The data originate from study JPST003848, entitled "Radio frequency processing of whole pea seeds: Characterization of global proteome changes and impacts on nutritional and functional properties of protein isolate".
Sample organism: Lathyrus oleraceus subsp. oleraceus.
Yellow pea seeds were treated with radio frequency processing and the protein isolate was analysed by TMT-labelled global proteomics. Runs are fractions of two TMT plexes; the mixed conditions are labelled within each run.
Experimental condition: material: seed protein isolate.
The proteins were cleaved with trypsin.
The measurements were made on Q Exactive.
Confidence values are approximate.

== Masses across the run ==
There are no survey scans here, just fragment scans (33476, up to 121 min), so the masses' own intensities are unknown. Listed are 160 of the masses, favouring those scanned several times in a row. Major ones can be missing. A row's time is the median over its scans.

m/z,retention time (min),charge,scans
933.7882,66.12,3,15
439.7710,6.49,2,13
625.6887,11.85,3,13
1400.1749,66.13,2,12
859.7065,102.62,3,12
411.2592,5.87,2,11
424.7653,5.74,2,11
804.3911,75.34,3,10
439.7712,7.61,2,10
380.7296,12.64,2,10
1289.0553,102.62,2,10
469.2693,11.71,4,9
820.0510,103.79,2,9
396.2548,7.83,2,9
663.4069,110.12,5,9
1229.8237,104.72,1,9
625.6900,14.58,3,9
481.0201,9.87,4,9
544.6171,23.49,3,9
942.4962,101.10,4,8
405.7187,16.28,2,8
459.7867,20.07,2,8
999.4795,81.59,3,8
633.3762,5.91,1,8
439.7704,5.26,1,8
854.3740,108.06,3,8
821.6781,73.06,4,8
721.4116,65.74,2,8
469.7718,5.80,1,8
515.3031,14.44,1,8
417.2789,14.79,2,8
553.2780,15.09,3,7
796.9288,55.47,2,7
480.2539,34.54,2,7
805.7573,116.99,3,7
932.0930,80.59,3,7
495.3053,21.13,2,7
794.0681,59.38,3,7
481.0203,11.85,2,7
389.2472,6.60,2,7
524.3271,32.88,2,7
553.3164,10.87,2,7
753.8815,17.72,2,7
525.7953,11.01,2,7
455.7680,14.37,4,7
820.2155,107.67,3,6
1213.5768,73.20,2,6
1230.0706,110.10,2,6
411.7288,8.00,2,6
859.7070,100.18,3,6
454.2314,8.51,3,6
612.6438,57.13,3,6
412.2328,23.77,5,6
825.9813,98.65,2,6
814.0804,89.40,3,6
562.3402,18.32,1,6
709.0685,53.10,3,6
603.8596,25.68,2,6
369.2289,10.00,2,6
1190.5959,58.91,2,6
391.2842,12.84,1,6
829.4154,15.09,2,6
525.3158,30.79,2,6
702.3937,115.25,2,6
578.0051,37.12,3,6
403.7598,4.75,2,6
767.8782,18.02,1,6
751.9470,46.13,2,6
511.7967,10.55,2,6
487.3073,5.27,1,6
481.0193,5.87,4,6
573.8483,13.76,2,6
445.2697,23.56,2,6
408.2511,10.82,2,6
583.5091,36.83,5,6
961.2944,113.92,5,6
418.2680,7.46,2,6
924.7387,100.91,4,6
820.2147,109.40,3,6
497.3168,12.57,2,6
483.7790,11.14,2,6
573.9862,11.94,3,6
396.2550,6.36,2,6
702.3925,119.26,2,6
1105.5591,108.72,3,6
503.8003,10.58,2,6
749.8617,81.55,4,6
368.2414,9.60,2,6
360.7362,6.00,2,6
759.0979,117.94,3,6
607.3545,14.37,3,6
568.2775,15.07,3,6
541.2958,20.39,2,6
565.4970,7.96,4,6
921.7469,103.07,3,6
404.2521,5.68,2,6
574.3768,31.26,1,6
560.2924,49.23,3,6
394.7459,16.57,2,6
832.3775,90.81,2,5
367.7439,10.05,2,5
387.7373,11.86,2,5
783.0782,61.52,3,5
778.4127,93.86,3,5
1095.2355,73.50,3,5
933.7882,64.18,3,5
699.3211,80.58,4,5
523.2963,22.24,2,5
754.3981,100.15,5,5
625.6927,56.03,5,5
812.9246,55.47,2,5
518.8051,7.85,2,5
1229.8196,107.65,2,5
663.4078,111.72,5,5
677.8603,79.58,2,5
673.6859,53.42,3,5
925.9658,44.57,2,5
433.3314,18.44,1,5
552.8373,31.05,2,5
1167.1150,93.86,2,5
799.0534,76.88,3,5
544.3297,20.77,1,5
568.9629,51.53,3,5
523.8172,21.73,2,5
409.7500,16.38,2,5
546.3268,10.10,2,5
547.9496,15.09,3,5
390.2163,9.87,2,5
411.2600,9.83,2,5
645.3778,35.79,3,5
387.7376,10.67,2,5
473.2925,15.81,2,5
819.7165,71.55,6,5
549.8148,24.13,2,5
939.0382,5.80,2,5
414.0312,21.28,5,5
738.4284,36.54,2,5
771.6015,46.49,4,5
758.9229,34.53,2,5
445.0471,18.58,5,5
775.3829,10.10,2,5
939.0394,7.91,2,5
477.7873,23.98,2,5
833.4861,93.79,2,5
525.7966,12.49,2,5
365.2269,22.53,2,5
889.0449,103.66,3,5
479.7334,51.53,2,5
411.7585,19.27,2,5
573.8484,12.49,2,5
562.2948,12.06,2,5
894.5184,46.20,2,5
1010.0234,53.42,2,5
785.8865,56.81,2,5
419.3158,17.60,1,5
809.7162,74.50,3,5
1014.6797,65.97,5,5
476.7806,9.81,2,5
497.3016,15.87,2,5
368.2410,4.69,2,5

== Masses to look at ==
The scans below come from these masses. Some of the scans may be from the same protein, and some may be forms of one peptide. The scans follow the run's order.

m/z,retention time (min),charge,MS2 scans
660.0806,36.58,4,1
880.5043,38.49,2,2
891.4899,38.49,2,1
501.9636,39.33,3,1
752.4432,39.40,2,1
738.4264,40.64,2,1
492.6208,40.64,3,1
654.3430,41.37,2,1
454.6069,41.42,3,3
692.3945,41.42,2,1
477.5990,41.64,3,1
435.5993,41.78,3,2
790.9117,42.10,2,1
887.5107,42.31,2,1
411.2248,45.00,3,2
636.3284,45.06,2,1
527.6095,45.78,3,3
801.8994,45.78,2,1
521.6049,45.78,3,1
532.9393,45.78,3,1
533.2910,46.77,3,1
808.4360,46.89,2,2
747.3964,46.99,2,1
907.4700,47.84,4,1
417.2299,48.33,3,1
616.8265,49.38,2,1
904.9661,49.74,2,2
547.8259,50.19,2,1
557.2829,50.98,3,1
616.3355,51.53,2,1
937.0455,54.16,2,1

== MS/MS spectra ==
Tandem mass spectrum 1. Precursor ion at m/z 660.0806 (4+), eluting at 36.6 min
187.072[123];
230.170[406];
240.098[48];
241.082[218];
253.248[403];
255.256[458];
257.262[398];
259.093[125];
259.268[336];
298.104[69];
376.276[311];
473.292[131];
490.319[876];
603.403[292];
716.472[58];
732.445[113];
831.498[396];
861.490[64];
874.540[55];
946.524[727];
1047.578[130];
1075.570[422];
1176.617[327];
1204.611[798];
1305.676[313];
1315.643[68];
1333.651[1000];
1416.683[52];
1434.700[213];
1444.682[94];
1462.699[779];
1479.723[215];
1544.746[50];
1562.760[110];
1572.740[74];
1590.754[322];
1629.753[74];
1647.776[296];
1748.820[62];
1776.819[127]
Assigned peaks: 1333.651 (b7); 490.319 (y2); 1204.611 (b6); 1462.699 (b8); 946.524 (b4); 1075.570 (b5); 230.170 (intact tag); 831.498 (b3); 1176.617 (a6); 1590.754 (b9); 376.276 (y1); 1647.776 (b10); 603.403 (y3); 241.082 (internal EE-H2O); 1434.700 (a8); 473.292 (y2-NH3); 1047.578 (a5); 1776.819 (b11); 259.093 (internal EE); 187.072 (internal GE); 732.445 (y4); 1562.760 (a9); 1444.682 (b8-H2O); 1572.740 (b9-H2O); 1629.753 (b10-H2O); 1315.643 (b7-H2O); 861.490 (y5); 1748.820 (a11); 716.472 (b2)
First choice: [TMT6plex]-K[TMT6plex]EDDEEEEQGEEEINK[TMT6plex] (99%)

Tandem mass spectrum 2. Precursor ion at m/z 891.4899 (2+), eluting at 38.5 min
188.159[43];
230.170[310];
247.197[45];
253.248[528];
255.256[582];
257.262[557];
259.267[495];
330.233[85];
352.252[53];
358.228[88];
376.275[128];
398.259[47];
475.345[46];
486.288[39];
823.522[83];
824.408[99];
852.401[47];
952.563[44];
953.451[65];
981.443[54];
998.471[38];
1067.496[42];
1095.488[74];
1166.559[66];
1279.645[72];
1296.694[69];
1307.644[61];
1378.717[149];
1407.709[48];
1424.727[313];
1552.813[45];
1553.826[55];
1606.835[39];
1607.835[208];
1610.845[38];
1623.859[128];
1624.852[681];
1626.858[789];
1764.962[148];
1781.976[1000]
Assigned peaks: 1781.976 (prec); 230.170 (intact tag); 376.275 (y1); 358.228 (b1); 330.233 (a1); 1095.488 (b7); 1279.645 (a9); 1296.694 (y9); 953.451 (a6); 1307.644 (b9); 981.443 (b6); 475.345 (y2); 952.563 (y6); 1067.496 (a7); 486.288 (b2)
First choice: [TMT6plex]-QQSQEENVIVK[TMT6plex] plus a sodium ion in place of a proton (+21.982 Da), site not determined (40%)

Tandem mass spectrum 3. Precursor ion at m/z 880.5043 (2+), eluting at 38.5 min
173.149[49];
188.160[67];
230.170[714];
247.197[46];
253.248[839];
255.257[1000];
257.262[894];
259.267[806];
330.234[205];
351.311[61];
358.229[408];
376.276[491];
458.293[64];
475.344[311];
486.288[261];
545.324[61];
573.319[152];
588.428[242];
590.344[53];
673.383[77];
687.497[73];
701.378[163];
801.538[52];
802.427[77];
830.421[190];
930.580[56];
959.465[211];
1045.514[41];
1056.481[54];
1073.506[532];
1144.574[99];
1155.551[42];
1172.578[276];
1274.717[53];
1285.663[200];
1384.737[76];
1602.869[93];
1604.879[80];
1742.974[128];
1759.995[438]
Assigned peaks: 230.170 (intact tag); 1073.506 (b7); 376.276 (y1); 1759.995 (prec); 358.229 (b1); 475.344 (y2); 1172.578 (b8); 486.288 (b2); 588.428 (y3); 959.465 (b6); 330.234 (a1); 1285.663 (b9); 830.421 (b5); 701.378 (b4); 573.319 (b3); 1144.574 (a8); 802.427 (a5); 673.383 (a4); 1384.737 (b10); 687.497 (y4); 458.293 (a2); 545.324 (a3); 930.580 (y6); 1056.481 (b7-NH3); 1274.717 (y9); 801.538 (y5); 1155.551 (b8-NH3); 1045.514 (a7)
First choice: [TMT6plex]-QQSQEENVIVK[TMT6plex] (99%)

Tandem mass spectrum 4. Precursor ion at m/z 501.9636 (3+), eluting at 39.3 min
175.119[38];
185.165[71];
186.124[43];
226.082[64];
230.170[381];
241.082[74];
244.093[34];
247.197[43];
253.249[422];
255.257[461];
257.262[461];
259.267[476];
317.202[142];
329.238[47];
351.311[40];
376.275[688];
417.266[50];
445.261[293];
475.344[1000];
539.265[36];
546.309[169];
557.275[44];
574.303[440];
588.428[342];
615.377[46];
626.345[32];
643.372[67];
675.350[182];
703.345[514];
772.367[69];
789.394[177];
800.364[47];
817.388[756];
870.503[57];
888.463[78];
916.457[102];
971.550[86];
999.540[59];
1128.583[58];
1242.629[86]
Against scan 3, the neutral mass is about 256.13 Da lighter. Recurring here: that scan's y1, y2 and y3. Shifted by that mass: scan 3's b3 to 317.202 (b1 here), b4 to 445.261 (b2 here), b5 to 574.303 (b3 here), b6 to 703.345 (b4 here), b7 to 817.388 (b5 here).
Assigned peaks: 475.344 (y2); 817.388 (b5); 376.275 (y1); 703.345 (b4); 574.303 (b3); 230.170 (intact tag); 588.428 (y3); 445.261 (b2); 675.350 (a4); 789.394 (a5); 546.309 (a3); 317.202 (b1); 916.457 (b6); 888.463 (a6); 226.082 (internal EN-H2O); 417.266 (a2); 800.364 (b5-NH3); 557.275 (b3-NH3); 244.093 (internal EN)
First choice: [TMT6plex]-SQEENVIVK[TMT6plex] (99%)

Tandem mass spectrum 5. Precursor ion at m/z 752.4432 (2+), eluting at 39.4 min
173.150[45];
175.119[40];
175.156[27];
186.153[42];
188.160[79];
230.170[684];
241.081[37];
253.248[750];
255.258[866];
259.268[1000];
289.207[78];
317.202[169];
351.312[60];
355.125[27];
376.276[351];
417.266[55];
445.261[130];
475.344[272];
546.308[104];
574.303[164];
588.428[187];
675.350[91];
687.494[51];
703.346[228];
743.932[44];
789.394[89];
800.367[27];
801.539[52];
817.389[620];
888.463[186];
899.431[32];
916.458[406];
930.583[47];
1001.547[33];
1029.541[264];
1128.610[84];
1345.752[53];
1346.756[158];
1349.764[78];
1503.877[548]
The same neutral mass as scan 4, at another charge and at about the same time. Shared peaks include scan 4's b2, b3, b4, b5, b6, y1, y2 and y3.
Assigned peaks: 230.170 (intact tag); 817.389 (b5); 1503.877 (prec); 916.458 (b6); 376.276 (y1); 475.344 (y2); 1029.541 (b7); 703.346 (b4); 588.428 (y3); 888.463 (a6); 317.202 (b1); 574.303 (b3); 445.261 (b2); 546.308 (a3); 675.350 (a4); 789.394 (a5); 1128.610 (b8); 289.207 (a1); 417.266 (a2); 801.539 (y5); 687.494 (y4); 930.583 (y6); 743.932 (prec-NH3^2+); 1001.547 (a7); 899.431 (b6-NH3); 800.367 (b5-NH3)
First choice: [TMT6plex]-SQEENVIVK[TMT6plex] (99%)

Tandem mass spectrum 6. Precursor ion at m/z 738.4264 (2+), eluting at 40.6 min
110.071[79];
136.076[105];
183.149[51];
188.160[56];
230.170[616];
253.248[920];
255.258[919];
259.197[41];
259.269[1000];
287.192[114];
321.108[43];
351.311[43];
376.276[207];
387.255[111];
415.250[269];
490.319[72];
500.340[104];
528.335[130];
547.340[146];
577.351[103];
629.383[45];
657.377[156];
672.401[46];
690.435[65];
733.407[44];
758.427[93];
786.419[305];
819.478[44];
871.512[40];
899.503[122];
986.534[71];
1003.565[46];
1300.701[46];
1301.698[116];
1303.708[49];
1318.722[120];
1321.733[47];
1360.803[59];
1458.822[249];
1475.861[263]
Assigned peaks: 230.170 (intact tag); 786.419 (b5); 415.250 (b2); 657.377 (b4); 528.335 (b3); 899.503 (b6); 287.192 (b1); 387.255 (a2); 500.340 (a3); 577.351 (y3); 758.427 (a5); 490.319 (y2); 986.534 (b7); 690.435 (y4); 672.401 (b8^2+); 629.383 (a4); 819.478 (y5); 259.197 (a1); 871.512 (a6)
First choice: [TMT6plex]-GQIEELSK[TMT6plex]N (99%)

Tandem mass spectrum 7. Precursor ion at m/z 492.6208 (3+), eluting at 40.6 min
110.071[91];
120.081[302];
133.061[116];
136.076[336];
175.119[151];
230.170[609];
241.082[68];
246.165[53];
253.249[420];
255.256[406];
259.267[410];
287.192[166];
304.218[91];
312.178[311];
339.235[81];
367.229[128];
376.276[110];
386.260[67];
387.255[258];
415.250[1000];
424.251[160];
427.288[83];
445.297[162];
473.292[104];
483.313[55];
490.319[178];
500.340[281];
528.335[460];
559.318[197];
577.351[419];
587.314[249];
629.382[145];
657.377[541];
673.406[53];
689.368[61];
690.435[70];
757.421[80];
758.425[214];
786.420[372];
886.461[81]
Same neutral mass as scan 6, at another charge and at about the same time. Shared peaks include that scan's b1, b2, b3, b4, b5, y2, y3 and y4.
Assigned peaks: 415.250 (b2); 230.170 (intact tag); 657.377 (b4); 528.335 (b3); 577.351 (y3); 786.420 (b5); 500.340 (a3); 387.255 (a2); 758.425 (a5); 490.319 (y2); 287.192 (b1); 445.297 (internal SK[TMT6plex]); 629.382 (a4); 133.061 (y1); 473.292 (y2-NH3); 427.288 (internal SK[TMT6plex]-H2O); 690.435 (y4); 673.406 (y4-NH3)
First choice: [TMT6plex]-GQIEELSK[TMT6plex]N (99%)

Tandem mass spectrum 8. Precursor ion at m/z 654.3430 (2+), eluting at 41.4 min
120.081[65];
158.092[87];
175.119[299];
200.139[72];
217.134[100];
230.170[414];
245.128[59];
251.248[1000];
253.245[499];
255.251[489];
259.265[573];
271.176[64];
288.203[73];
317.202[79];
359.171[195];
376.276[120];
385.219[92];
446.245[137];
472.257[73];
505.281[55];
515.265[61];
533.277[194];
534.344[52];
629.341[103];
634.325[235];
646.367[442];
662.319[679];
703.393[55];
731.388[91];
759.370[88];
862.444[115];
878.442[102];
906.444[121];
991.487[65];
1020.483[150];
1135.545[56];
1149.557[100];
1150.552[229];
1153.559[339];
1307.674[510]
Assigned peaks: 662.319 (b4); 1307.674 (prec); 646.367 (y5); 230.170 (intact tag); 175.119 (y1); 634.325 (a4); 359.171 (internal PFN); 533.277 (b3); 1020.483 (b7); 446.245 (b2); 906.444 (b6); 862.444 (y7); 629.341 (y5-NH3); 878.442 (a6); 385.219 (y3-NH3); 759.370 (b5); 158.092 (y1-NH3); 317.202 (b1); 472.257 (internal PFNL); 288.203 (y2); 991.487 (y8); 120.081 (immonium F); 271.176 (y2-NH3); 515.265 (b3-H2O); 505.281 (a3)
First choice: [TMT6plex]-SESEPFNLR (99%)

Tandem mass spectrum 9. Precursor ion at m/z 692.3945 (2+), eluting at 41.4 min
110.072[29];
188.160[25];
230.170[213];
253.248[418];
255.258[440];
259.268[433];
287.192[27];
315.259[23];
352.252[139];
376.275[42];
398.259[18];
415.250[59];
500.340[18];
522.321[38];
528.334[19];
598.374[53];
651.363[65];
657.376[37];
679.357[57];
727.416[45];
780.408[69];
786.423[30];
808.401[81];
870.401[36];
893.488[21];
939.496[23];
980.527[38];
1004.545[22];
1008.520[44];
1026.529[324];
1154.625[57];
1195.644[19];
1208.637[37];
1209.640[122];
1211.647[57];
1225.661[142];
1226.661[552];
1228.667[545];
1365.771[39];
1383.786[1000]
Assigned peaks: 1383.786 (prec); 230.170 (intact tag); 808.401 (b5); 780.408 (a5); 415.250 (b2); 727.416 (y4); 1008.520 (b7); 376.275 (y1); 980.527 (a7); 657.376 (b4); 287.192 (b1); 528.334 (b3); 500.340 (a3)
First choice: [TMT6plex]-GQIEELSK[TMT6plex] and a sodium ion in place of a proton (+21.982 Da), position not fixed by the fragments (40%)

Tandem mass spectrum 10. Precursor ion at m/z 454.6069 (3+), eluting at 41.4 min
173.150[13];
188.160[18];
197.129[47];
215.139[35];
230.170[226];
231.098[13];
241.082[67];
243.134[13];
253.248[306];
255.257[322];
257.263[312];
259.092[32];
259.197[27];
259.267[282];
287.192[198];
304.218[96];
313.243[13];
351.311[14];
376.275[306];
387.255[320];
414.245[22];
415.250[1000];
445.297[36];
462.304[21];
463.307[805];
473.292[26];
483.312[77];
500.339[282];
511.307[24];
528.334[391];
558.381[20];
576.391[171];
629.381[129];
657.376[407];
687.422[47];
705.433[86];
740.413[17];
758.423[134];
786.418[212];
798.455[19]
Compared with scan 6, the neutral mass is about 114.04 Da lighter. Recurring here: that scan's b1, b2, b3, b4 and b5. Shifted by that mass: scan 6's y2 to 376.275 (y1 here), y3 to 463.307 (y2 here), y4 to 576.391 (y3 here), y5 to 705.433 (y4 here).
Assigned peaks: 415.250 (b2); 463.307 (y2); 657.376 (b4); 528.334 (b3); 387.255 (a2); 376.275 (y1); 500.339 (a3); 230.170 (intact tag); 786.418 (b5); 287.192 (b1); 576.391 (y3); 758.423 (a5); 629.381 (a4); 705.433 (y4); 241.082 (internal EE-H2O); 687.422 (y4-H2O); 445.297 (y2-H2O); 215.139 (internal IE-CO); 259.092 (internal EE); 259.197 (a1); 511.307 (b3-NH3); 558.381 (y3-H2O); 243.134 (internal IE); 231.098 (internal EE-CO)
First choice: [TMT6plex]-GQIEELSK[TMT6plex] (99%)

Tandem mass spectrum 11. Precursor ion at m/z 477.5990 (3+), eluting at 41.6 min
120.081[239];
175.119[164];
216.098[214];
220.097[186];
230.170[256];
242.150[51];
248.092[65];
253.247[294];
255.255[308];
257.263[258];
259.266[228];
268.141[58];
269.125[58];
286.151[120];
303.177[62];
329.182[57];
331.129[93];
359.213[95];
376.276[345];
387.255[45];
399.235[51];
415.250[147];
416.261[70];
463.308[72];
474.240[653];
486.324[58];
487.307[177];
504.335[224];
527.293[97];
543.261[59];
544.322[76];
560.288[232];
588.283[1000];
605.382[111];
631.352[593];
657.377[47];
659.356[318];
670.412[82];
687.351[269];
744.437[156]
Assigned peaks: 588.283 (b3); 474.240 (b2); 631.352 (y5); 659.356 (a4); 687.351 (b4); 230.170 (intact tag); 560.288 (a3); 216.098 (internal SQ); 175.119 (y1); 744.437 (y6); 286.151 (y2-NH3); 527.293 (y4-NH3); 359.213 (b1); 544.322 (y4); 416.261 (y3); 303.177 (y2); 329.182 (internal ISQ); 399.235 (y3-NH3); 242.150 (internal QI)
First choice: [TMT6plex]-EDNVISQIQR (99%)

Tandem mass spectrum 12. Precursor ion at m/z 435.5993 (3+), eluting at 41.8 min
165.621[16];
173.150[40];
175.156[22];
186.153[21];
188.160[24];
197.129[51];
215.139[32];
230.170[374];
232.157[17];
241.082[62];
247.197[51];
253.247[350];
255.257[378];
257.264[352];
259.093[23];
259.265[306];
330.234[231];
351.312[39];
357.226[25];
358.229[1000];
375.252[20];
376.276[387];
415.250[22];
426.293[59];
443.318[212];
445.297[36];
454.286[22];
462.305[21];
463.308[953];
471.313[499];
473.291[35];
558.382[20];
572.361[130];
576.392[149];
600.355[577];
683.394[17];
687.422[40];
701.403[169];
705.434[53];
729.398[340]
Assigned peaks: 358.229 (b1); 463.308 (y2); 600.355 (b3); 471.313 (b2); 376.276 (y1); 230.170 (intact tag); 729.398 (b4); 330.234 (a1); 443.318 (a2); 701.403 (a4); 576.392 (y3); 572.361 (a3); 241.082 (internal EE-H2O); 705.434 (y4); 687.422 (y4-H2O); 445.297 (y2-H2O); 259.093 (internal EE); 454.286 (b2-NH3); 558.382 (y3-H2O); 232.157 (y2^2+)
First choice: [TMT6plex]-QLEELSK[TMT6plex] (50%); alternatively [TMT6plex]-QIEELSK[TMT6plex] (50%)
Mass alone cannot separate the I and L versions.

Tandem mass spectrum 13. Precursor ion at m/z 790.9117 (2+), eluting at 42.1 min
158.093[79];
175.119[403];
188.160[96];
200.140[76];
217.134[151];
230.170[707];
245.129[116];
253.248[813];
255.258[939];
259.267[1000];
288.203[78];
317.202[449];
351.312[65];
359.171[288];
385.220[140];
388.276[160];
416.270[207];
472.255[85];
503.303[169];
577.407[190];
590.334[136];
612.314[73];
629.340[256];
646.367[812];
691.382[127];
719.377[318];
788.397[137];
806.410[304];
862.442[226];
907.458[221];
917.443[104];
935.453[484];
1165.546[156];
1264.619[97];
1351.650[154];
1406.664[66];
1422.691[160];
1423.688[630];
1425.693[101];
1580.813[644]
Compared with scan 8, the neutral mass is about 273.14 Da heavier. The peaks in common include that scan's b1, y1, y2, y5 and y7. Moved by the same mass: that scan's b2 to 719.377 (b5 here), b3 to 806.410 (b6 here), b4 to 935.453 (b7 here), y8 to 1264.619 (y11 here).
Assigned peaks: 646.367 (y5); 230.170 (intact tag); 1580.813 (prec); 935.453 (b7); 317.202 (b1); 175.119 (y1); 719.377 (b5); 806.410 (b6); 359.171 (internal PFN); 629.340 (y5-NH3); 862.442 (y7); 907.458 (a7); 416.270 (b2); 503.303 (b3); 388.276 (a2); 1165.546 (y10); 217.134 (internal PF-CO); 385.220 (y3-NH3); 788.397 (b6-H2O); 590.334 (b4); 691.382 (a5); 245.129 (internal PF); 917.443 (b7-H2O); 1264.619 (y11); 472.255 (internal PFNL); 158.093 (y1-NH3); 288.203 (y2)
First choice: [TMT6plex]-SVSSESEPFNLR (99%)

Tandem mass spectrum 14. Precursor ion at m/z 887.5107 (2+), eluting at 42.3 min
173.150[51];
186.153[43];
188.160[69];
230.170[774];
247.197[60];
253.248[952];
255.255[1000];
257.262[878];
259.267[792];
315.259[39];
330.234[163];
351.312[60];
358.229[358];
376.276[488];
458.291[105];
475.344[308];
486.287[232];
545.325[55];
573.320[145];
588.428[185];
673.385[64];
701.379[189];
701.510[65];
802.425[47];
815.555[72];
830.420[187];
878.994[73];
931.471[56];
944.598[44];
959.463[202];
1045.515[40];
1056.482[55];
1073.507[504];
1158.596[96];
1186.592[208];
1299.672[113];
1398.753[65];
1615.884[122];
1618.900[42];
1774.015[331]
Assigned peaks: -
First choice: none found

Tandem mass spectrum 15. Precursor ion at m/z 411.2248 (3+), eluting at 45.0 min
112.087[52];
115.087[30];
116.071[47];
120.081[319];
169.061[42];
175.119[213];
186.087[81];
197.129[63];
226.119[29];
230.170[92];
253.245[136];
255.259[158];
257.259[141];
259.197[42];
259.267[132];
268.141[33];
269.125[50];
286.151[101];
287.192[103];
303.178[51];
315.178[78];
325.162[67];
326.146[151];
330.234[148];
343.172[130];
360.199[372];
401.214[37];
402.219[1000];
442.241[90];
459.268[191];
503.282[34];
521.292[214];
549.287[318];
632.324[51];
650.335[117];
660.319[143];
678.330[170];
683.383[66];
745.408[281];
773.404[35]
Assigned peaks: 402.219 (b2); 360.199 (y3); 120.081 (immonium F); 549.287 (b3); 745.408 (a5); 521.292 (a3); 175.119 (y1); 459.268 (y4); 660.319 (b4); 343.172 (y3-NH3); 287.192 (b1); 286.151 (y2-NH3); 230.170 (intact tag); 442.241 (y4-NH3); 186.087 (internal GQ); 683.383 (y6); 112.087 (immonium R-NH3); 632.324 (a4); 303.178 (y2); 259.197 (a1); 773.404 (b5)
First choice: [TMT6plex]-GDFE[Dehydrated]LVGQR (85%)

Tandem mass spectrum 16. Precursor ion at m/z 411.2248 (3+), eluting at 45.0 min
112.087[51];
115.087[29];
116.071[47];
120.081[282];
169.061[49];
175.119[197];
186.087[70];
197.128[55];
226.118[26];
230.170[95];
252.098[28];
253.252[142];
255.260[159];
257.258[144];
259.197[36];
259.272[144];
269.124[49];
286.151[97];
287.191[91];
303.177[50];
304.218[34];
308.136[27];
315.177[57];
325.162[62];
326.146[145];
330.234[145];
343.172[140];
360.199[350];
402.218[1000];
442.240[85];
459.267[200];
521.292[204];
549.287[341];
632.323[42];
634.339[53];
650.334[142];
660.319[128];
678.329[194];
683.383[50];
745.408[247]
Same precursor as scan 15 and at about the same time. Shared peaks include scan 15's b2, b3, b4, y1, y2, y3, y4 and y6.
Assigned peaks: 402.218 (b2); 360.199 (y3); 549.287 (b3); 120.081 (immonium F); 521.292 (a3); 459.267 (y4); 175.119 (y1); 343.172 (y3-NH3); 660.319 (b4); 286.151 (y2-NH3); 230.170 (intact tag); 287.191 (b1); 442.240 (y4-NH3); 186.087 (internal GQ); 112.087 (immonium R-NH3); 683.383 (y6); 303.177 (y2); 632.323 (a4); 259.197 (a1)
First choice: [TMT6plex]-GDFE[Dehydrated]LVGQR (85%)

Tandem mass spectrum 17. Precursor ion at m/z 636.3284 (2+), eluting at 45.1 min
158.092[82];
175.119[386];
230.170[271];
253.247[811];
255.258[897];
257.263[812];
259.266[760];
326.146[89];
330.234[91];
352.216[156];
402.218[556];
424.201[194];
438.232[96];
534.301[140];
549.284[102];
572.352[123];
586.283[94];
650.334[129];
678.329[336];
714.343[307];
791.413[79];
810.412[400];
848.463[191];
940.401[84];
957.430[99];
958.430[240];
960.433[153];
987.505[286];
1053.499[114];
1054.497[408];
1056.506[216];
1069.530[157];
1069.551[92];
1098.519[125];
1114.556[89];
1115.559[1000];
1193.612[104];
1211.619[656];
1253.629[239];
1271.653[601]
Assigned peaks: 1271.653 (prec); 402.218 (b2); 175.119 (y1); 230.170 (intact tag); 572.352 (y5); 549.284 (b3); 158.092 (y1-NH3)
First choice: [TMT6plex]-GDFELVGQR, carrying a sodium ion in place of a proton (+21.982 Da) at an undetermined site (40%)

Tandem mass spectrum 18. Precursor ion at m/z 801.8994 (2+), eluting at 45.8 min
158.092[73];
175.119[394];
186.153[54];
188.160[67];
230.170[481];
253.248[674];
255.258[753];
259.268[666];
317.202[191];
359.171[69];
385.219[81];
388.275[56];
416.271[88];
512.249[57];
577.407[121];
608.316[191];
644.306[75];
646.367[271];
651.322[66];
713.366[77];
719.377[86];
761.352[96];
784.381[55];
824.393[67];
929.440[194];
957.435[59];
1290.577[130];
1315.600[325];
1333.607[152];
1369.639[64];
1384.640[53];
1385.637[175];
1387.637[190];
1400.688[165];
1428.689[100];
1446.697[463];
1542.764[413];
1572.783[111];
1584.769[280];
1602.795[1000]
Assigned peaks: 1602.795 (prec); 230.170 (intact tag); 175.119 (y1); 1315.600 (b10); 646.367 (y5); 929.440 (a7); 317.202 (b1); 1400.688 (a11); 1428.689 (b11); 416.271 (b2); 385.219 (y3-NH3); 158.092 (y1-NH3); 957.435 (b7); 388.275 (a2)
First choice: [TMT6plex]-SVSSESEPFNLR, carrying a sodium ion in place of a proton (+21.982 Da) at an undetermined site (40%)

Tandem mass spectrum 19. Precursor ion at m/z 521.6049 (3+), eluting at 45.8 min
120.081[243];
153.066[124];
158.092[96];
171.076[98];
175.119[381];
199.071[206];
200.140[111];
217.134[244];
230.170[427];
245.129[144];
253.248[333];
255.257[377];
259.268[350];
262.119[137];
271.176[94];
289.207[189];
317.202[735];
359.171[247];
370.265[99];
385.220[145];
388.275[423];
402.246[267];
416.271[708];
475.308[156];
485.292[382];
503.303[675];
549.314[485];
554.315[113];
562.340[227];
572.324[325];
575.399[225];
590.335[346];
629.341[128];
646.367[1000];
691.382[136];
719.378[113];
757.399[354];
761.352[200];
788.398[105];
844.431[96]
Assigned peaks: 646.367 (y5); 317.202 (b1); 416.271 (b2); 503.303 (b3); 549.314 (y4); 230.170 (intact tag); 388.275 (a2); 485.292 (b3-H2O); 175.119 (y1); 757.399 (y6); 590.335 (b4); 572.324 (b4-H2O); 402.246 (y3); 359.171 (internal PFN); 217.134 (internal PF-CO); 120.081 (immonium F); 562.340 (a4); 199.071 (internal SE[Dehydrated]); 289.207 (a1); 475.308 (a3); 385.220 (y3-NH3); 245.129 (internal PF); 262.119 (internal FN); 691.382 (a5); 629.341 (y5-NH3); 719.378 (b5); 788.398 (b6-H2O); 171.076 (internal SE[Dehydrated]-CO); 844.431 (y7); 158.092 (y1-NH3); 271.176 (y2-NH3)
First choice: [TMT6plex]-SVSSESE[Dehydrated]PFNLR (45%); alternatively [TMT6plex]-SVSSES[Dehydrated]EPFNLR (40%)
The peaks do not settle the modification site.

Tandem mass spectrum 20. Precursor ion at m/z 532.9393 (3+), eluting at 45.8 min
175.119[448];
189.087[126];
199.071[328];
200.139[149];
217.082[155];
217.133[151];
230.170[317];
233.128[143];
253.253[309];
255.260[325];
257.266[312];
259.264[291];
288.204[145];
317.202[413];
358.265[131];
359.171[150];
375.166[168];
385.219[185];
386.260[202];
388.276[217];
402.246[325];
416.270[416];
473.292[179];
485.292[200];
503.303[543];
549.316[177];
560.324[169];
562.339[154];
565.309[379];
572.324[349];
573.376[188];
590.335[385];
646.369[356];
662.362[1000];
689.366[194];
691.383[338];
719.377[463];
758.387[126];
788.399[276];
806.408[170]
Relative to scan 13, this peptide measures about 15.99 Da heavier. The peaks in common include scan 13's b1, b2, b3, b4, b5, b6, y1 and y2. Moved by the same mass: scan 13's y5 to 662.362.
Assigned peaks: 662.362 (y5); 503.303 (b3); 719.377 (b5); 175.119 (y1); 416.270 (b2); 317.202 (b1); 590.335 (b4); 572.324 (b4-H2O); 691.383 (a5); 199.071 (internal SE-H2O); 402.246 (y3); 230.170 (intact tag); 788.399 (b6-H2O); 388.276 (a2); 485.292 (b3-H2O); 385.219 (y3-NH3); 549.316 (y4); 806.408 (b6); 375.166 (internal P[Oxidation]FN); 217.082 (internal SE); 562.339 (a4); 288.204 (y2); 189.087 (internal SE-CO)
First choice: [TMT6plex]-SVSSESEP[Oxidation]FNLR (70%)

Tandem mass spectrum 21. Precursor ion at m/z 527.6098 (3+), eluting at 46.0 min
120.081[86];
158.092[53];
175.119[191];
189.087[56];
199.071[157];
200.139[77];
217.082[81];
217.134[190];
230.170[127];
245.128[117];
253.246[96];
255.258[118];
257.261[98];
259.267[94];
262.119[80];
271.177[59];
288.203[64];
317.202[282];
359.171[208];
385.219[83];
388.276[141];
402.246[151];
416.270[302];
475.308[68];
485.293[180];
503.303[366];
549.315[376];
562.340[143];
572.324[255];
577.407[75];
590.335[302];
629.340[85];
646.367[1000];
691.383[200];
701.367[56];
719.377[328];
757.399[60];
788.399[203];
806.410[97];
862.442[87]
The same neutral mass as scan 13, in a different charge state, but 4 min later. The peaks in common include that scan's b3, b4, b5, b6, y1, y2, y5 and y7.
Assigned peaks: 646.367 (y5); 549.315 (y4); 503.303 (b3); 719.377 (b5); 590.335 (b4); 416.270 (b2); 317.202 (b1); 572.324 (b4-H2O); 359.171 (internal PFN); 788.399 (b6-H2O); 691.383 (a5); 175.119 (y1); 217.134 (internal PF-CO); 485.293 (b3-H2O); 199.071 (internal SE-H2O); 402.246 (y3); 562.340 (a4); 388.276 (a2); 230.170 (intact tag); 245.128 (internal PF); 806.410 (b6); 862.442 (y7); 120.081 (immonium F); 629.340 (y5-NH3); 385.219 (y3-NH3); 217.082 (internal SE); 262.119 (internal FN); 475.308 (a3); 288.203 (y2); 757.399 (y6-H2O); 271.177 (y2-NH3); 701.367 (b5-H2O); 189.087 (internal SE-CO); 158.092 (y1-NH3)
First choice: [TMT6plex]-SVSSESEPFNLR (99%)

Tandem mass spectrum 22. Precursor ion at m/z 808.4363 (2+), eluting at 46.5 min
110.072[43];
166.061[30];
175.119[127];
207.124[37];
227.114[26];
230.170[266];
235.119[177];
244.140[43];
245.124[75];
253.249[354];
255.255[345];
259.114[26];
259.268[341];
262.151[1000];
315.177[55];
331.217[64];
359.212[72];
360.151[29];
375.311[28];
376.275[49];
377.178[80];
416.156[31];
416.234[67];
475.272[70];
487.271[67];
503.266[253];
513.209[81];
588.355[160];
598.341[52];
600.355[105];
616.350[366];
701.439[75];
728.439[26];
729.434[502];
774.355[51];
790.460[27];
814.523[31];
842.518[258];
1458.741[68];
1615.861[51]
Assigned peaks: 262.151 (y2); 729.434 (b5); 616.350 (b4); 230.170 (intact tag); 842.518 (b6); 503.266 (b3); 235.119 (internal PH); 588.355 (a4); 175.119 (y1); 513.209 (internal PHYN[Deamidated]); 377.178 (y3); 701.439 (a5); 245.124 (y2-NH3); 359.212 (b1); 475.272 (a3); 416.234 (b2); 331.217 (a1); 598.341 (b4-H2O); 1615.861 (prec); 774.355 (y6); 110.072 (immonium H); 244.140 (y2-H2O); 207.124 (internal PH-CO); 416.156 (internal HYN[Deamidated]); 814.523 (a6); 360.151 (y3-NH3)
First choice: [TMT6plex]-EGSLLLPHYN[Deamidated]SR (50%); alternatively [TMT6plex]-EGSILLPHYN[Deamidated]SR (50%)
Mass alone cannot separate the I and L versions.

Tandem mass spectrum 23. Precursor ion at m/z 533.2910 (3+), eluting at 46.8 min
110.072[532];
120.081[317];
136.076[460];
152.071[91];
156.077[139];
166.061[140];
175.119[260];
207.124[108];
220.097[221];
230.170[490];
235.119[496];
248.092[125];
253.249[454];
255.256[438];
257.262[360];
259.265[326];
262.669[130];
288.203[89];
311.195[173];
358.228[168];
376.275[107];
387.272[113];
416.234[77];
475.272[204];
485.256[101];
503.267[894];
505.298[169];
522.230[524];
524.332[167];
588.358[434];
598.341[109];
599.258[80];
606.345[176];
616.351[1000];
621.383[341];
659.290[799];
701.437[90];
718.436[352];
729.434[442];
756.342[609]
Assigned peaks: 616.351 (b4); 503.267 (b3); 659.290 (y5); 756.342 (y6); 110.072 (immonium H); 522.230 (y4); 235.119 (internal PH); 230.170 (intact tag); 136.076 (immonium Y); 729.434 (b5); 588.358 (a4); 175.119 (y1); 475.272 (a3); 598.341 (b4-H2O); 207.124 (internal PH-CO); 485.256 (b3-H2O); 701.437 (a5); 416.234 (b2)
First choice: [TMT6plex]-EGSLLLPHYN[Ammonia-loss]SR (35%); alternatively [TMT6plex]-EGSILLPHYN[Ammonia-loss]SR (35%)
Mass alone cannot separate the I and L versions.

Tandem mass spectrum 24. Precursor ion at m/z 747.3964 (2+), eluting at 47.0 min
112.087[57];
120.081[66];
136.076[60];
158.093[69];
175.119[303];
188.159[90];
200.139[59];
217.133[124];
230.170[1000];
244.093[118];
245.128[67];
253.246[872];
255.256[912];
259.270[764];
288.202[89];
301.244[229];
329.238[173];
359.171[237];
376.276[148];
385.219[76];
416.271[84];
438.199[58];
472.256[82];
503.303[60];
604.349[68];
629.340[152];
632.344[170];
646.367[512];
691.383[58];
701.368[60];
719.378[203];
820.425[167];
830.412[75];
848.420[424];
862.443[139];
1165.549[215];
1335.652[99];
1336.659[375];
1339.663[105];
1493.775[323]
Relative to scan 21, this peptide measures about 87.03 Da lighter. Shared peaks include that scan's y1, y2, y5 and y7. Moved by the same mass: scan 21's b2 to 329.238 (b1 here), b3 to 416.271 (b2 here), b4 to 503.303 (b3 here), b5 to 632.344 (b4 here), b6 to 719.378 (b5 here).
Assigned peaks: 230.170 (intact tag); 646.367 (y5); 848.420 (b6); 1493.775 (prec); 175.119 (y1); 359.171 (internal PFN); 301.244 (a1); 1165.549 (y10); 719.378 (b5); 329.238 (b1); 632.344 (b4); 820.425 (a6); 629.340 (y5-NH3); 862.443 (y7); 288.202 (y2); 416.271 (b2); 472.256 (internal PFNL); 385.219 (y3-NH3); 830.412 (b6-H2O); 158.093 (y1-NH3); 604.349 (a4); 120.081 (immonium F); 701.368 (b5-H2O); 503.303 (b3); 691.383 (a5); 112.087 (immonium R-NH3)
First choice: [TMT6plex]-VSSESEPFNLR (99%)

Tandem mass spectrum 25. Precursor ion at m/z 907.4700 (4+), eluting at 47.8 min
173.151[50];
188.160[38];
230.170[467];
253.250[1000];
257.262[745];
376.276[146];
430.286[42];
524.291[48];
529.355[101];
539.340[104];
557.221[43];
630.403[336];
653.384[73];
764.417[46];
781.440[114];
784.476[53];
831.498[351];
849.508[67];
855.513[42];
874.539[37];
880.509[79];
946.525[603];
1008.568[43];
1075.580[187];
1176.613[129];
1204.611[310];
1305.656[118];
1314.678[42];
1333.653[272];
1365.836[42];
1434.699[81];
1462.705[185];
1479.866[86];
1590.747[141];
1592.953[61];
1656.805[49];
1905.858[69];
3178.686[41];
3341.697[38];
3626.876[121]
Compared with scan 1, the neutral mass is about 989.56 Da heavier. The peaks in common include that scan's b3, b4, b6, b7, b8, b9 and y1. Shifted by that mass: that scan's y2 to 1479.866 (y8 here), y3 to 1592.953 (y9 here).
Assigned peaks: 946.525 (b4); 230.170 (intact tag); 831.498 (b3); 1204.611 (b6); 1333.653 (b7); 1462.705 (b8); 376.276 (y1); 1590.747 (b9); 1176.613 (a6); 1305.656 (a7); 781.440 (y4); 539.340 (y2); 1479.866 (y8); 1434.699 (a8); 880.509 (y5); 653.384 (y3); 1905.858 (b12); 1592.953 (y9); 764.417 (y4-NH3); 1008.568 (y6); 1365.836 (y7)
First choice: [TMT6plex]-K[TMT6plex]EDDEEEEQGEEEINK[TMT6plex]QVQNYK[TMT6plex] (99%)

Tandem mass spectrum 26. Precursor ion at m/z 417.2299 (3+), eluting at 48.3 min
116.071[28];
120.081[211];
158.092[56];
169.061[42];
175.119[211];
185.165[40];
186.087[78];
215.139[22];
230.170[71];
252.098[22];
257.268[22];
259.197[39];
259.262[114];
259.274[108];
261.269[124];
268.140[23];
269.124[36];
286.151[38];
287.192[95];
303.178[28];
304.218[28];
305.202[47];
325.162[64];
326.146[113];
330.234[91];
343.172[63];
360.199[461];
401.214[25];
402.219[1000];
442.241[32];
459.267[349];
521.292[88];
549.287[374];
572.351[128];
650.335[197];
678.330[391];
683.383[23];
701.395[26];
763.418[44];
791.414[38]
Against scan 15, this peptide measures about 18.02 Da heavier. Recurring here: scan 15's b1, b2, b3, y1, y2, y3 and y4. Moved by the same mass: that scan's b4 to 678.330, b5 to 791.414, y6 to 701.395.
Assigned peaks: 402.219 (b2); 360.199 (y3); 678.330 (b4); 549.287 (b3); 459.267 (y4); 120.081 (immonium F); 175.119 (y1); 650.335 (a4); 572.351 (y5); 287.192 (b1); 521.292 (a3); 186.087 (internal GQ); 230.170 (intact tag); 343.172 (y3-NH3); 158.092 (y1-NH3); 763.418 (a5); 259.197 (a1); 791.414 (b5); 286.151 (y2-NH3); 442.241 (y4-NH3); 303.178 (y2); 701.395 (y6); 683.383 (y6-H2O)
First choice: [TMT6plex]-GDFELVGQR (99%)

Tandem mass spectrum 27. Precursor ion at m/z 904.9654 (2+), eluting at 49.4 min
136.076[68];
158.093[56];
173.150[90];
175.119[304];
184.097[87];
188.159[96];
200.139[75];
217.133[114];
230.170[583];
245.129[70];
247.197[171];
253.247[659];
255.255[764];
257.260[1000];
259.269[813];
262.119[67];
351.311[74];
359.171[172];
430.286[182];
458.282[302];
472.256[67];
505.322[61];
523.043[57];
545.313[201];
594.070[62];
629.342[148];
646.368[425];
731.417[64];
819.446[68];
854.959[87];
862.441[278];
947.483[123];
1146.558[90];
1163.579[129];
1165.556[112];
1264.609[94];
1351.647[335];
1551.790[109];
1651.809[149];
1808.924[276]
Compared with scan 13, the neutral mass is about 228.11 Da heavier. Shared peaks include that scan's y1, y5, y7, y10 and y11. Shifted by that mass: that scan's b1 to 545.313 (b2 here), b3 to 731.417 (b4 here), b5 to 947.483 (b6 here), b7 to 1163.579 (b8 here).
Assigned peaks: 230.170 (intact tag); 646.368 (y5); 1351.647 (y12); 175.119 (y1); 458.282 (b1); 862.441 (y7); 1808.924 (prec); 545.313 (b2); 430.286 (a1); 359.171 (internal PFN); 629.342 (y5-NH3); 1163.579 (b8); 947.483 (b6); 1165.556 (y10); 1264.609 (y11); 472.256 (internal PFNL); 731.417 (b4); 158.093 (y1-NH3)
First choice: [TMT6plex]-K[Succinyl]SVSSESEPFNLR (90%)

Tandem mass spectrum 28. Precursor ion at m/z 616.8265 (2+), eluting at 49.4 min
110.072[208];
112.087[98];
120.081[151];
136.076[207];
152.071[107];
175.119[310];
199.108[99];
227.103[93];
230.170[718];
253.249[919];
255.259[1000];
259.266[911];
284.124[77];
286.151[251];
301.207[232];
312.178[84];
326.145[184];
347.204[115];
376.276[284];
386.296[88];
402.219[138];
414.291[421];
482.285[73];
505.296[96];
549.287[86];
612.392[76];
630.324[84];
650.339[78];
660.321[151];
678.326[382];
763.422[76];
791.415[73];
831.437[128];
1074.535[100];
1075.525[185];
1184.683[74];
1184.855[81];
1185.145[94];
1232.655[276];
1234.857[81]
Compared with scan 26, this peptide measures about 17.03 Da lighter. Shared peaks include scan 26's b2, b3, b4, b5 and y1. Shifted by that mass: scan 26's y2 to 286.151.
Assigned peaks: 230.170 (intact tag); 678.326 (b4); 175.119 (y1); 1232.655 (prec); 286.151 (y2); 326.145 (y3-NH3); 120.081 (immonium F); 660.321 (b4-H2O); 402.219 (b2); 831.437 (y7); 112.087 (immonium R-NH3); 549.287 (b3); 650.339 (a4); 763.422 (a5); 791.415 (b5)
First choice: [TMT6plex]-GDFELVGQ[Ammonia-loss]R (70%)

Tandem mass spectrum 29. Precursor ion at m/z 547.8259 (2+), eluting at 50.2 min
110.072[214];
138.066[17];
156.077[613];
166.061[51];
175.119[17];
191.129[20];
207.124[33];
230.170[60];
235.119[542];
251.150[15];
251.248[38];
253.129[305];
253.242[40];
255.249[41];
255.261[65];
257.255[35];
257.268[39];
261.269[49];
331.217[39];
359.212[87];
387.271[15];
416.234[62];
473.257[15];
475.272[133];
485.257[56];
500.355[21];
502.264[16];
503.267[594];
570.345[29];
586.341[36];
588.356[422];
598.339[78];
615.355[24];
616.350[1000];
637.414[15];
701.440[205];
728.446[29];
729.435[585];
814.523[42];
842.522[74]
Assigned peaks: 616.350 (b4); 156.077 (y1); 503.267 (b3); 729.435 (b5); 235.119 (y2-H2O); 588.356 (a4); 253.129 (y2); 110.072 (immonium H); 701.440 (a5); 475.272 (a3); 359.212 (b1); 598.339 (b4-H2O); 842.522 (b6); 416.234 (b2); 230.170 (intact tag); 485.257 (b3-H2O); 814.523 (a6); 331.217 (a1); 138.066 (y1-H2O)
First choice: [TMT6plex]-EGSLLLPH (50%); alternatively [TMT6plex]-EGSILLPH (50%)
Mass alone cannot separate the I and L versions.

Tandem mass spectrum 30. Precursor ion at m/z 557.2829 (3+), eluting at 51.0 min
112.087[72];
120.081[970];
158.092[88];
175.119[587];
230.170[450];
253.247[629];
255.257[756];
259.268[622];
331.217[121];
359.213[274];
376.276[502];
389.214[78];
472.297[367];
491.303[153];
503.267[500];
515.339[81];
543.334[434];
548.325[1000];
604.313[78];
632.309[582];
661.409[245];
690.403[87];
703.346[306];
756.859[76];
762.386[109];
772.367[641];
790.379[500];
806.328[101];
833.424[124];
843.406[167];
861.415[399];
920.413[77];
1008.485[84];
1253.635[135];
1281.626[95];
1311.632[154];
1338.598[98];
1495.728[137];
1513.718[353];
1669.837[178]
Assigned peaks: 120.081 (immonium F); 175.119 (y1); 230.170 (intact tag); 543.334 (b3); 472.297 (b2); 359.213 (b1); 1669.837 (prec); 1311.632 (y12); 1495.728 (b12); 1253.635 (a10); 331.217 (a1); 1281.626 (b10); 158.092 (y1-NH3); 690.403 (b4); 515.339 (a3); 389.214 (y3); 112.087 (immonium R-NH3)
First choice: [TMT6plex]-ELAFPGSAQEVDR with a sodium ion in place of a proton (+21.982 Da); the site is not settled (90%)

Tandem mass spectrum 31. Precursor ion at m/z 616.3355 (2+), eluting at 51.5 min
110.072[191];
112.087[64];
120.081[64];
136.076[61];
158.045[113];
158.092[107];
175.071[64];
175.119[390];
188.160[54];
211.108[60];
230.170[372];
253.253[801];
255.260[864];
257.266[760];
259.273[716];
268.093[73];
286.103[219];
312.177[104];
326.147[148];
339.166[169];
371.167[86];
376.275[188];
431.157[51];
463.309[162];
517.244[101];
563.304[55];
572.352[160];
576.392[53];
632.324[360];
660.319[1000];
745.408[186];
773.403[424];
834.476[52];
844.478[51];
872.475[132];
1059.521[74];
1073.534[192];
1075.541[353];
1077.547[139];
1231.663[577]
The same neutral mass as scan 15, at another charge, but 7 min later. A modification may sit on another residue here, which would move the fragments between the two sites. The peaks in common include scan 15's b4, b5 and y1.
Assigned peaks: 660.319 (b4); 1231.663 (prec); 773.403 (b5); 175.119 (y1); 230.170 (intact tag); 632.324 (a4); 745.408 (a5); 572.352 (y5); 872.475 (b6); 158.092 (y1-NH3); 120.081 (immonium F); 112.087 (immonium R-NH3); 844.478 (a6)
First choice: [TMT6plex]-GD[Dehydrated]FELVGQR (65%); alternatively [TMT6plex]-GDFE[Dehydrated]LVGQR (20%)
The peaks do not settle the modification site.

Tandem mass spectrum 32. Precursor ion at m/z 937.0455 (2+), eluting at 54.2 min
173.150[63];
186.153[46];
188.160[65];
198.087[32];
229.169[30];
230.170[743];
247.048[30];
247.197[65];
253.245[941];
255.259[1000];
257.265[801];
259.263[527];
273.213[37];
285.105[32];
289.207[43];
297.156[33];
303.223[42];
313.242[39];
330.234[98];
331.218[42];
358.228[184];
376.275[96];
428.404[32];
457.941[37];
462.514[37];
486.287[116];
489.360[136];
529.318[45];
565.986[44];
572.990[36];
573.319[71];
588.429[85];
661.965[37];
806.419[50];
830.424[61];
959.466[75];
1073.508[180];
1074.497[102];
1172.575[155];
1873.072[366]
Relative to scan 3, the neutral mass is about 113.08 Da heavier. Shared peaks include that scan's b1, b2, b3, b5, b6, b7 and b8. Moved by the same mass: that scan's y1 to 489.360 (y2 here), y2 to 588.429 (y3 here).
Assigned peaks: 230.170 (intact tag); 1873.072 (prec); 358.228 (b1); 1073.508 (b7); 1172.575 (b8); 489.360 (y2); 486.287 (b2); 330.234 (a1); 588.429 (y3); 959.466 (b6); 573.319 (b3); 830.424 (b5)
First choice: [TMT6plex]-QQSQEENVIVK[TMT6plex]L (99%)

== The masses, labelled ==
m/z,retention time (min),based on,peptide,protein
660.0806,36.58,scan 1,[TMT6plex]-K[TMT6plex]EDDEEEEQGEEEINK[TMT6plex],Vicilin (P13918)
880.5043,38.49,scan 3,[TMT6plex]-QQSQEENVIVK[TMT6plex],Vicilin (P13918)
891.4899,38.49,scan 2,[TMT6plex]-QQSQEENVIVK[TMT6plex] + a sodium ion in place of a proton (+21.982 Da) (site open) (only a guess),"Vicilin (P13918), if the peptide is right"
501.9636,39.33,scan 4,[TMT6plex]-SQEENVIVK[TMT6plex],Vicilin (P13918)
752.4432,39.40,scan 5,[TMT6plex]-SQEENVIVK[TMT6plex],Vicilin (P13918)
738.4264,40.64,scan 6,[TMT6plex]-GQIEELSK[TMT6plex]N,Vicilin (P13918)
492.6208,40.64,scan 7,[TMT6plex]-GQIEELSK[TMT6plex]N,Vicilin (P13918)
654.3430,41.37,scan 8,[TMT6plex]-SESEPFNLR,Vicilin (P13918)
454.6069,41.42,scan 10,[TMT6plex]-GQIEELSK[TMT6plex],Vicilin (P13918)
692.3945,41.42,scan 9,[TMT6plex]-GQIEELSK[TMT6plex] + a sodium ion in place of a proton (+21.982 Da) (site open) (only a guess),"Vicilin (P13918), if the peptide is right"
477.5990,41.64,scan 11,[TMT6plex]-EDNVISQIQR,Vicilin (P13918)
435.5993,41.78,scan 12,[TMT6plex]-QLEELSK[TMT6plex] (I or L uncertain),Vicilin (P13918)
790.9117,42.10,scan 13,[TMT6plex]-SVSSESEPFNLR,Vicilin (P13918)
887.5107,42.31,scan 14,not assigned,-
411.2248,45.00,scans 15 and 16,[TMT6plex]-GDFE[Dehydrated]LVGQR,Vicilin (P13918)
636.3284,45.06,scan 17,[TMT6plex]-GDFELVGQR with a sodium ion in place of a proton (+21.982 Da); the site is not settled (only a guess),"Vicilin (P13918), if the peptide is right"
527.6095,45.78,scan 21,[TMT6plex]-SVSSESEPFNLR,Vicilin (P13918)
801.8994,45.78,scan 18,[TMT6plex]-SVSSESEPFNLR with a sodium ion in place of a proton (+21.982 Da); the site is not settled (only a guess),"Vicilin (P13918), if the peptide is right"
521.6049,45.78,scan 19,[TMT6plex]-SVSSESE[Dehydrated]PFNLR (site uncertain),Vicilin (P13918)
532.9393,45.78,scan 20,[TMT6plex]-SVSSESEP[Oxidation]FNLR (uncertain),"Vicilin (P13918), if the peptide is right"
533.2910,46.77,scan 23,[TMT6plex]-EGSLLLPHYN[Ammonia-loss]SR (only a guess),"Vicilin (P13918), if the peptide is right"
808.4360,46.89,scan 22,[TMT6plex]-EGSLLLPHYN[Deamidated]SR (I or L uncertain),Vicilin (P13918)
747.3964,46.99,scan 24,[TMT6plex]-VSSESEPFNLR,Vicilin (P13918)
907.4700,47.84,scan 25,[TMT6plex]-K[TMT6plex]EDDEEEEQGEEEINK[TMT6plex]QVQNYK[TMT6plex],Vicilin (P13918)
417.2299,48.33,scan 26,[TMT6plex]-GDFELVGQR,Vicilin (P13918)
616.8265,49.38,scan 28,[TMT6plex]-GDFELVGQ[Ammonia-loss]R (uncertain),"Vicilin (P13918), if the peptide is right"
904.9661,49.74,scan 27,[TMT6plex]-K[Succinyl]SVSSESEPFNLR,Vicilin (P13918)
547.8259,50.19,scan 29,[TMT6plex]-EGSLLLPH (I or L uncertain),Vicilin (P13918)
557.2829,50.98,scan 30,[TMT6plex]-ELAFPGSAQEVDR + a sodium ion in place of a proton (+21.982 Da) (site open),Vicilin (P13918)
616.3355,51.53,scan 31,[TMT6plex]-GD[Dehydrated]FELVGQR (site uncertain),Vicilin (P13918)
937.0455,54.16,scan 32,[TMT6plex]-QQSQEENVIVK[TMT6plex]L,Vicilin (P13918)

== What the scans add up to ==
- Scans 1, 3, 4, 5, 6, 7, 8, 10, 11, 12, 13, 15, 16, 19, 21, 22, 24, 25, 26, 27, 29, 30, 31 and 32: 17 peptides of Vicilin (P13918). These scans cover residues 216-227, 230-238, 245-257, 295-306, 318-326, 335-356, 402-411 and 415-427 of its 459 residues. Scans 2, 9, 17, 18, 20, 23 and 28 may belong here too.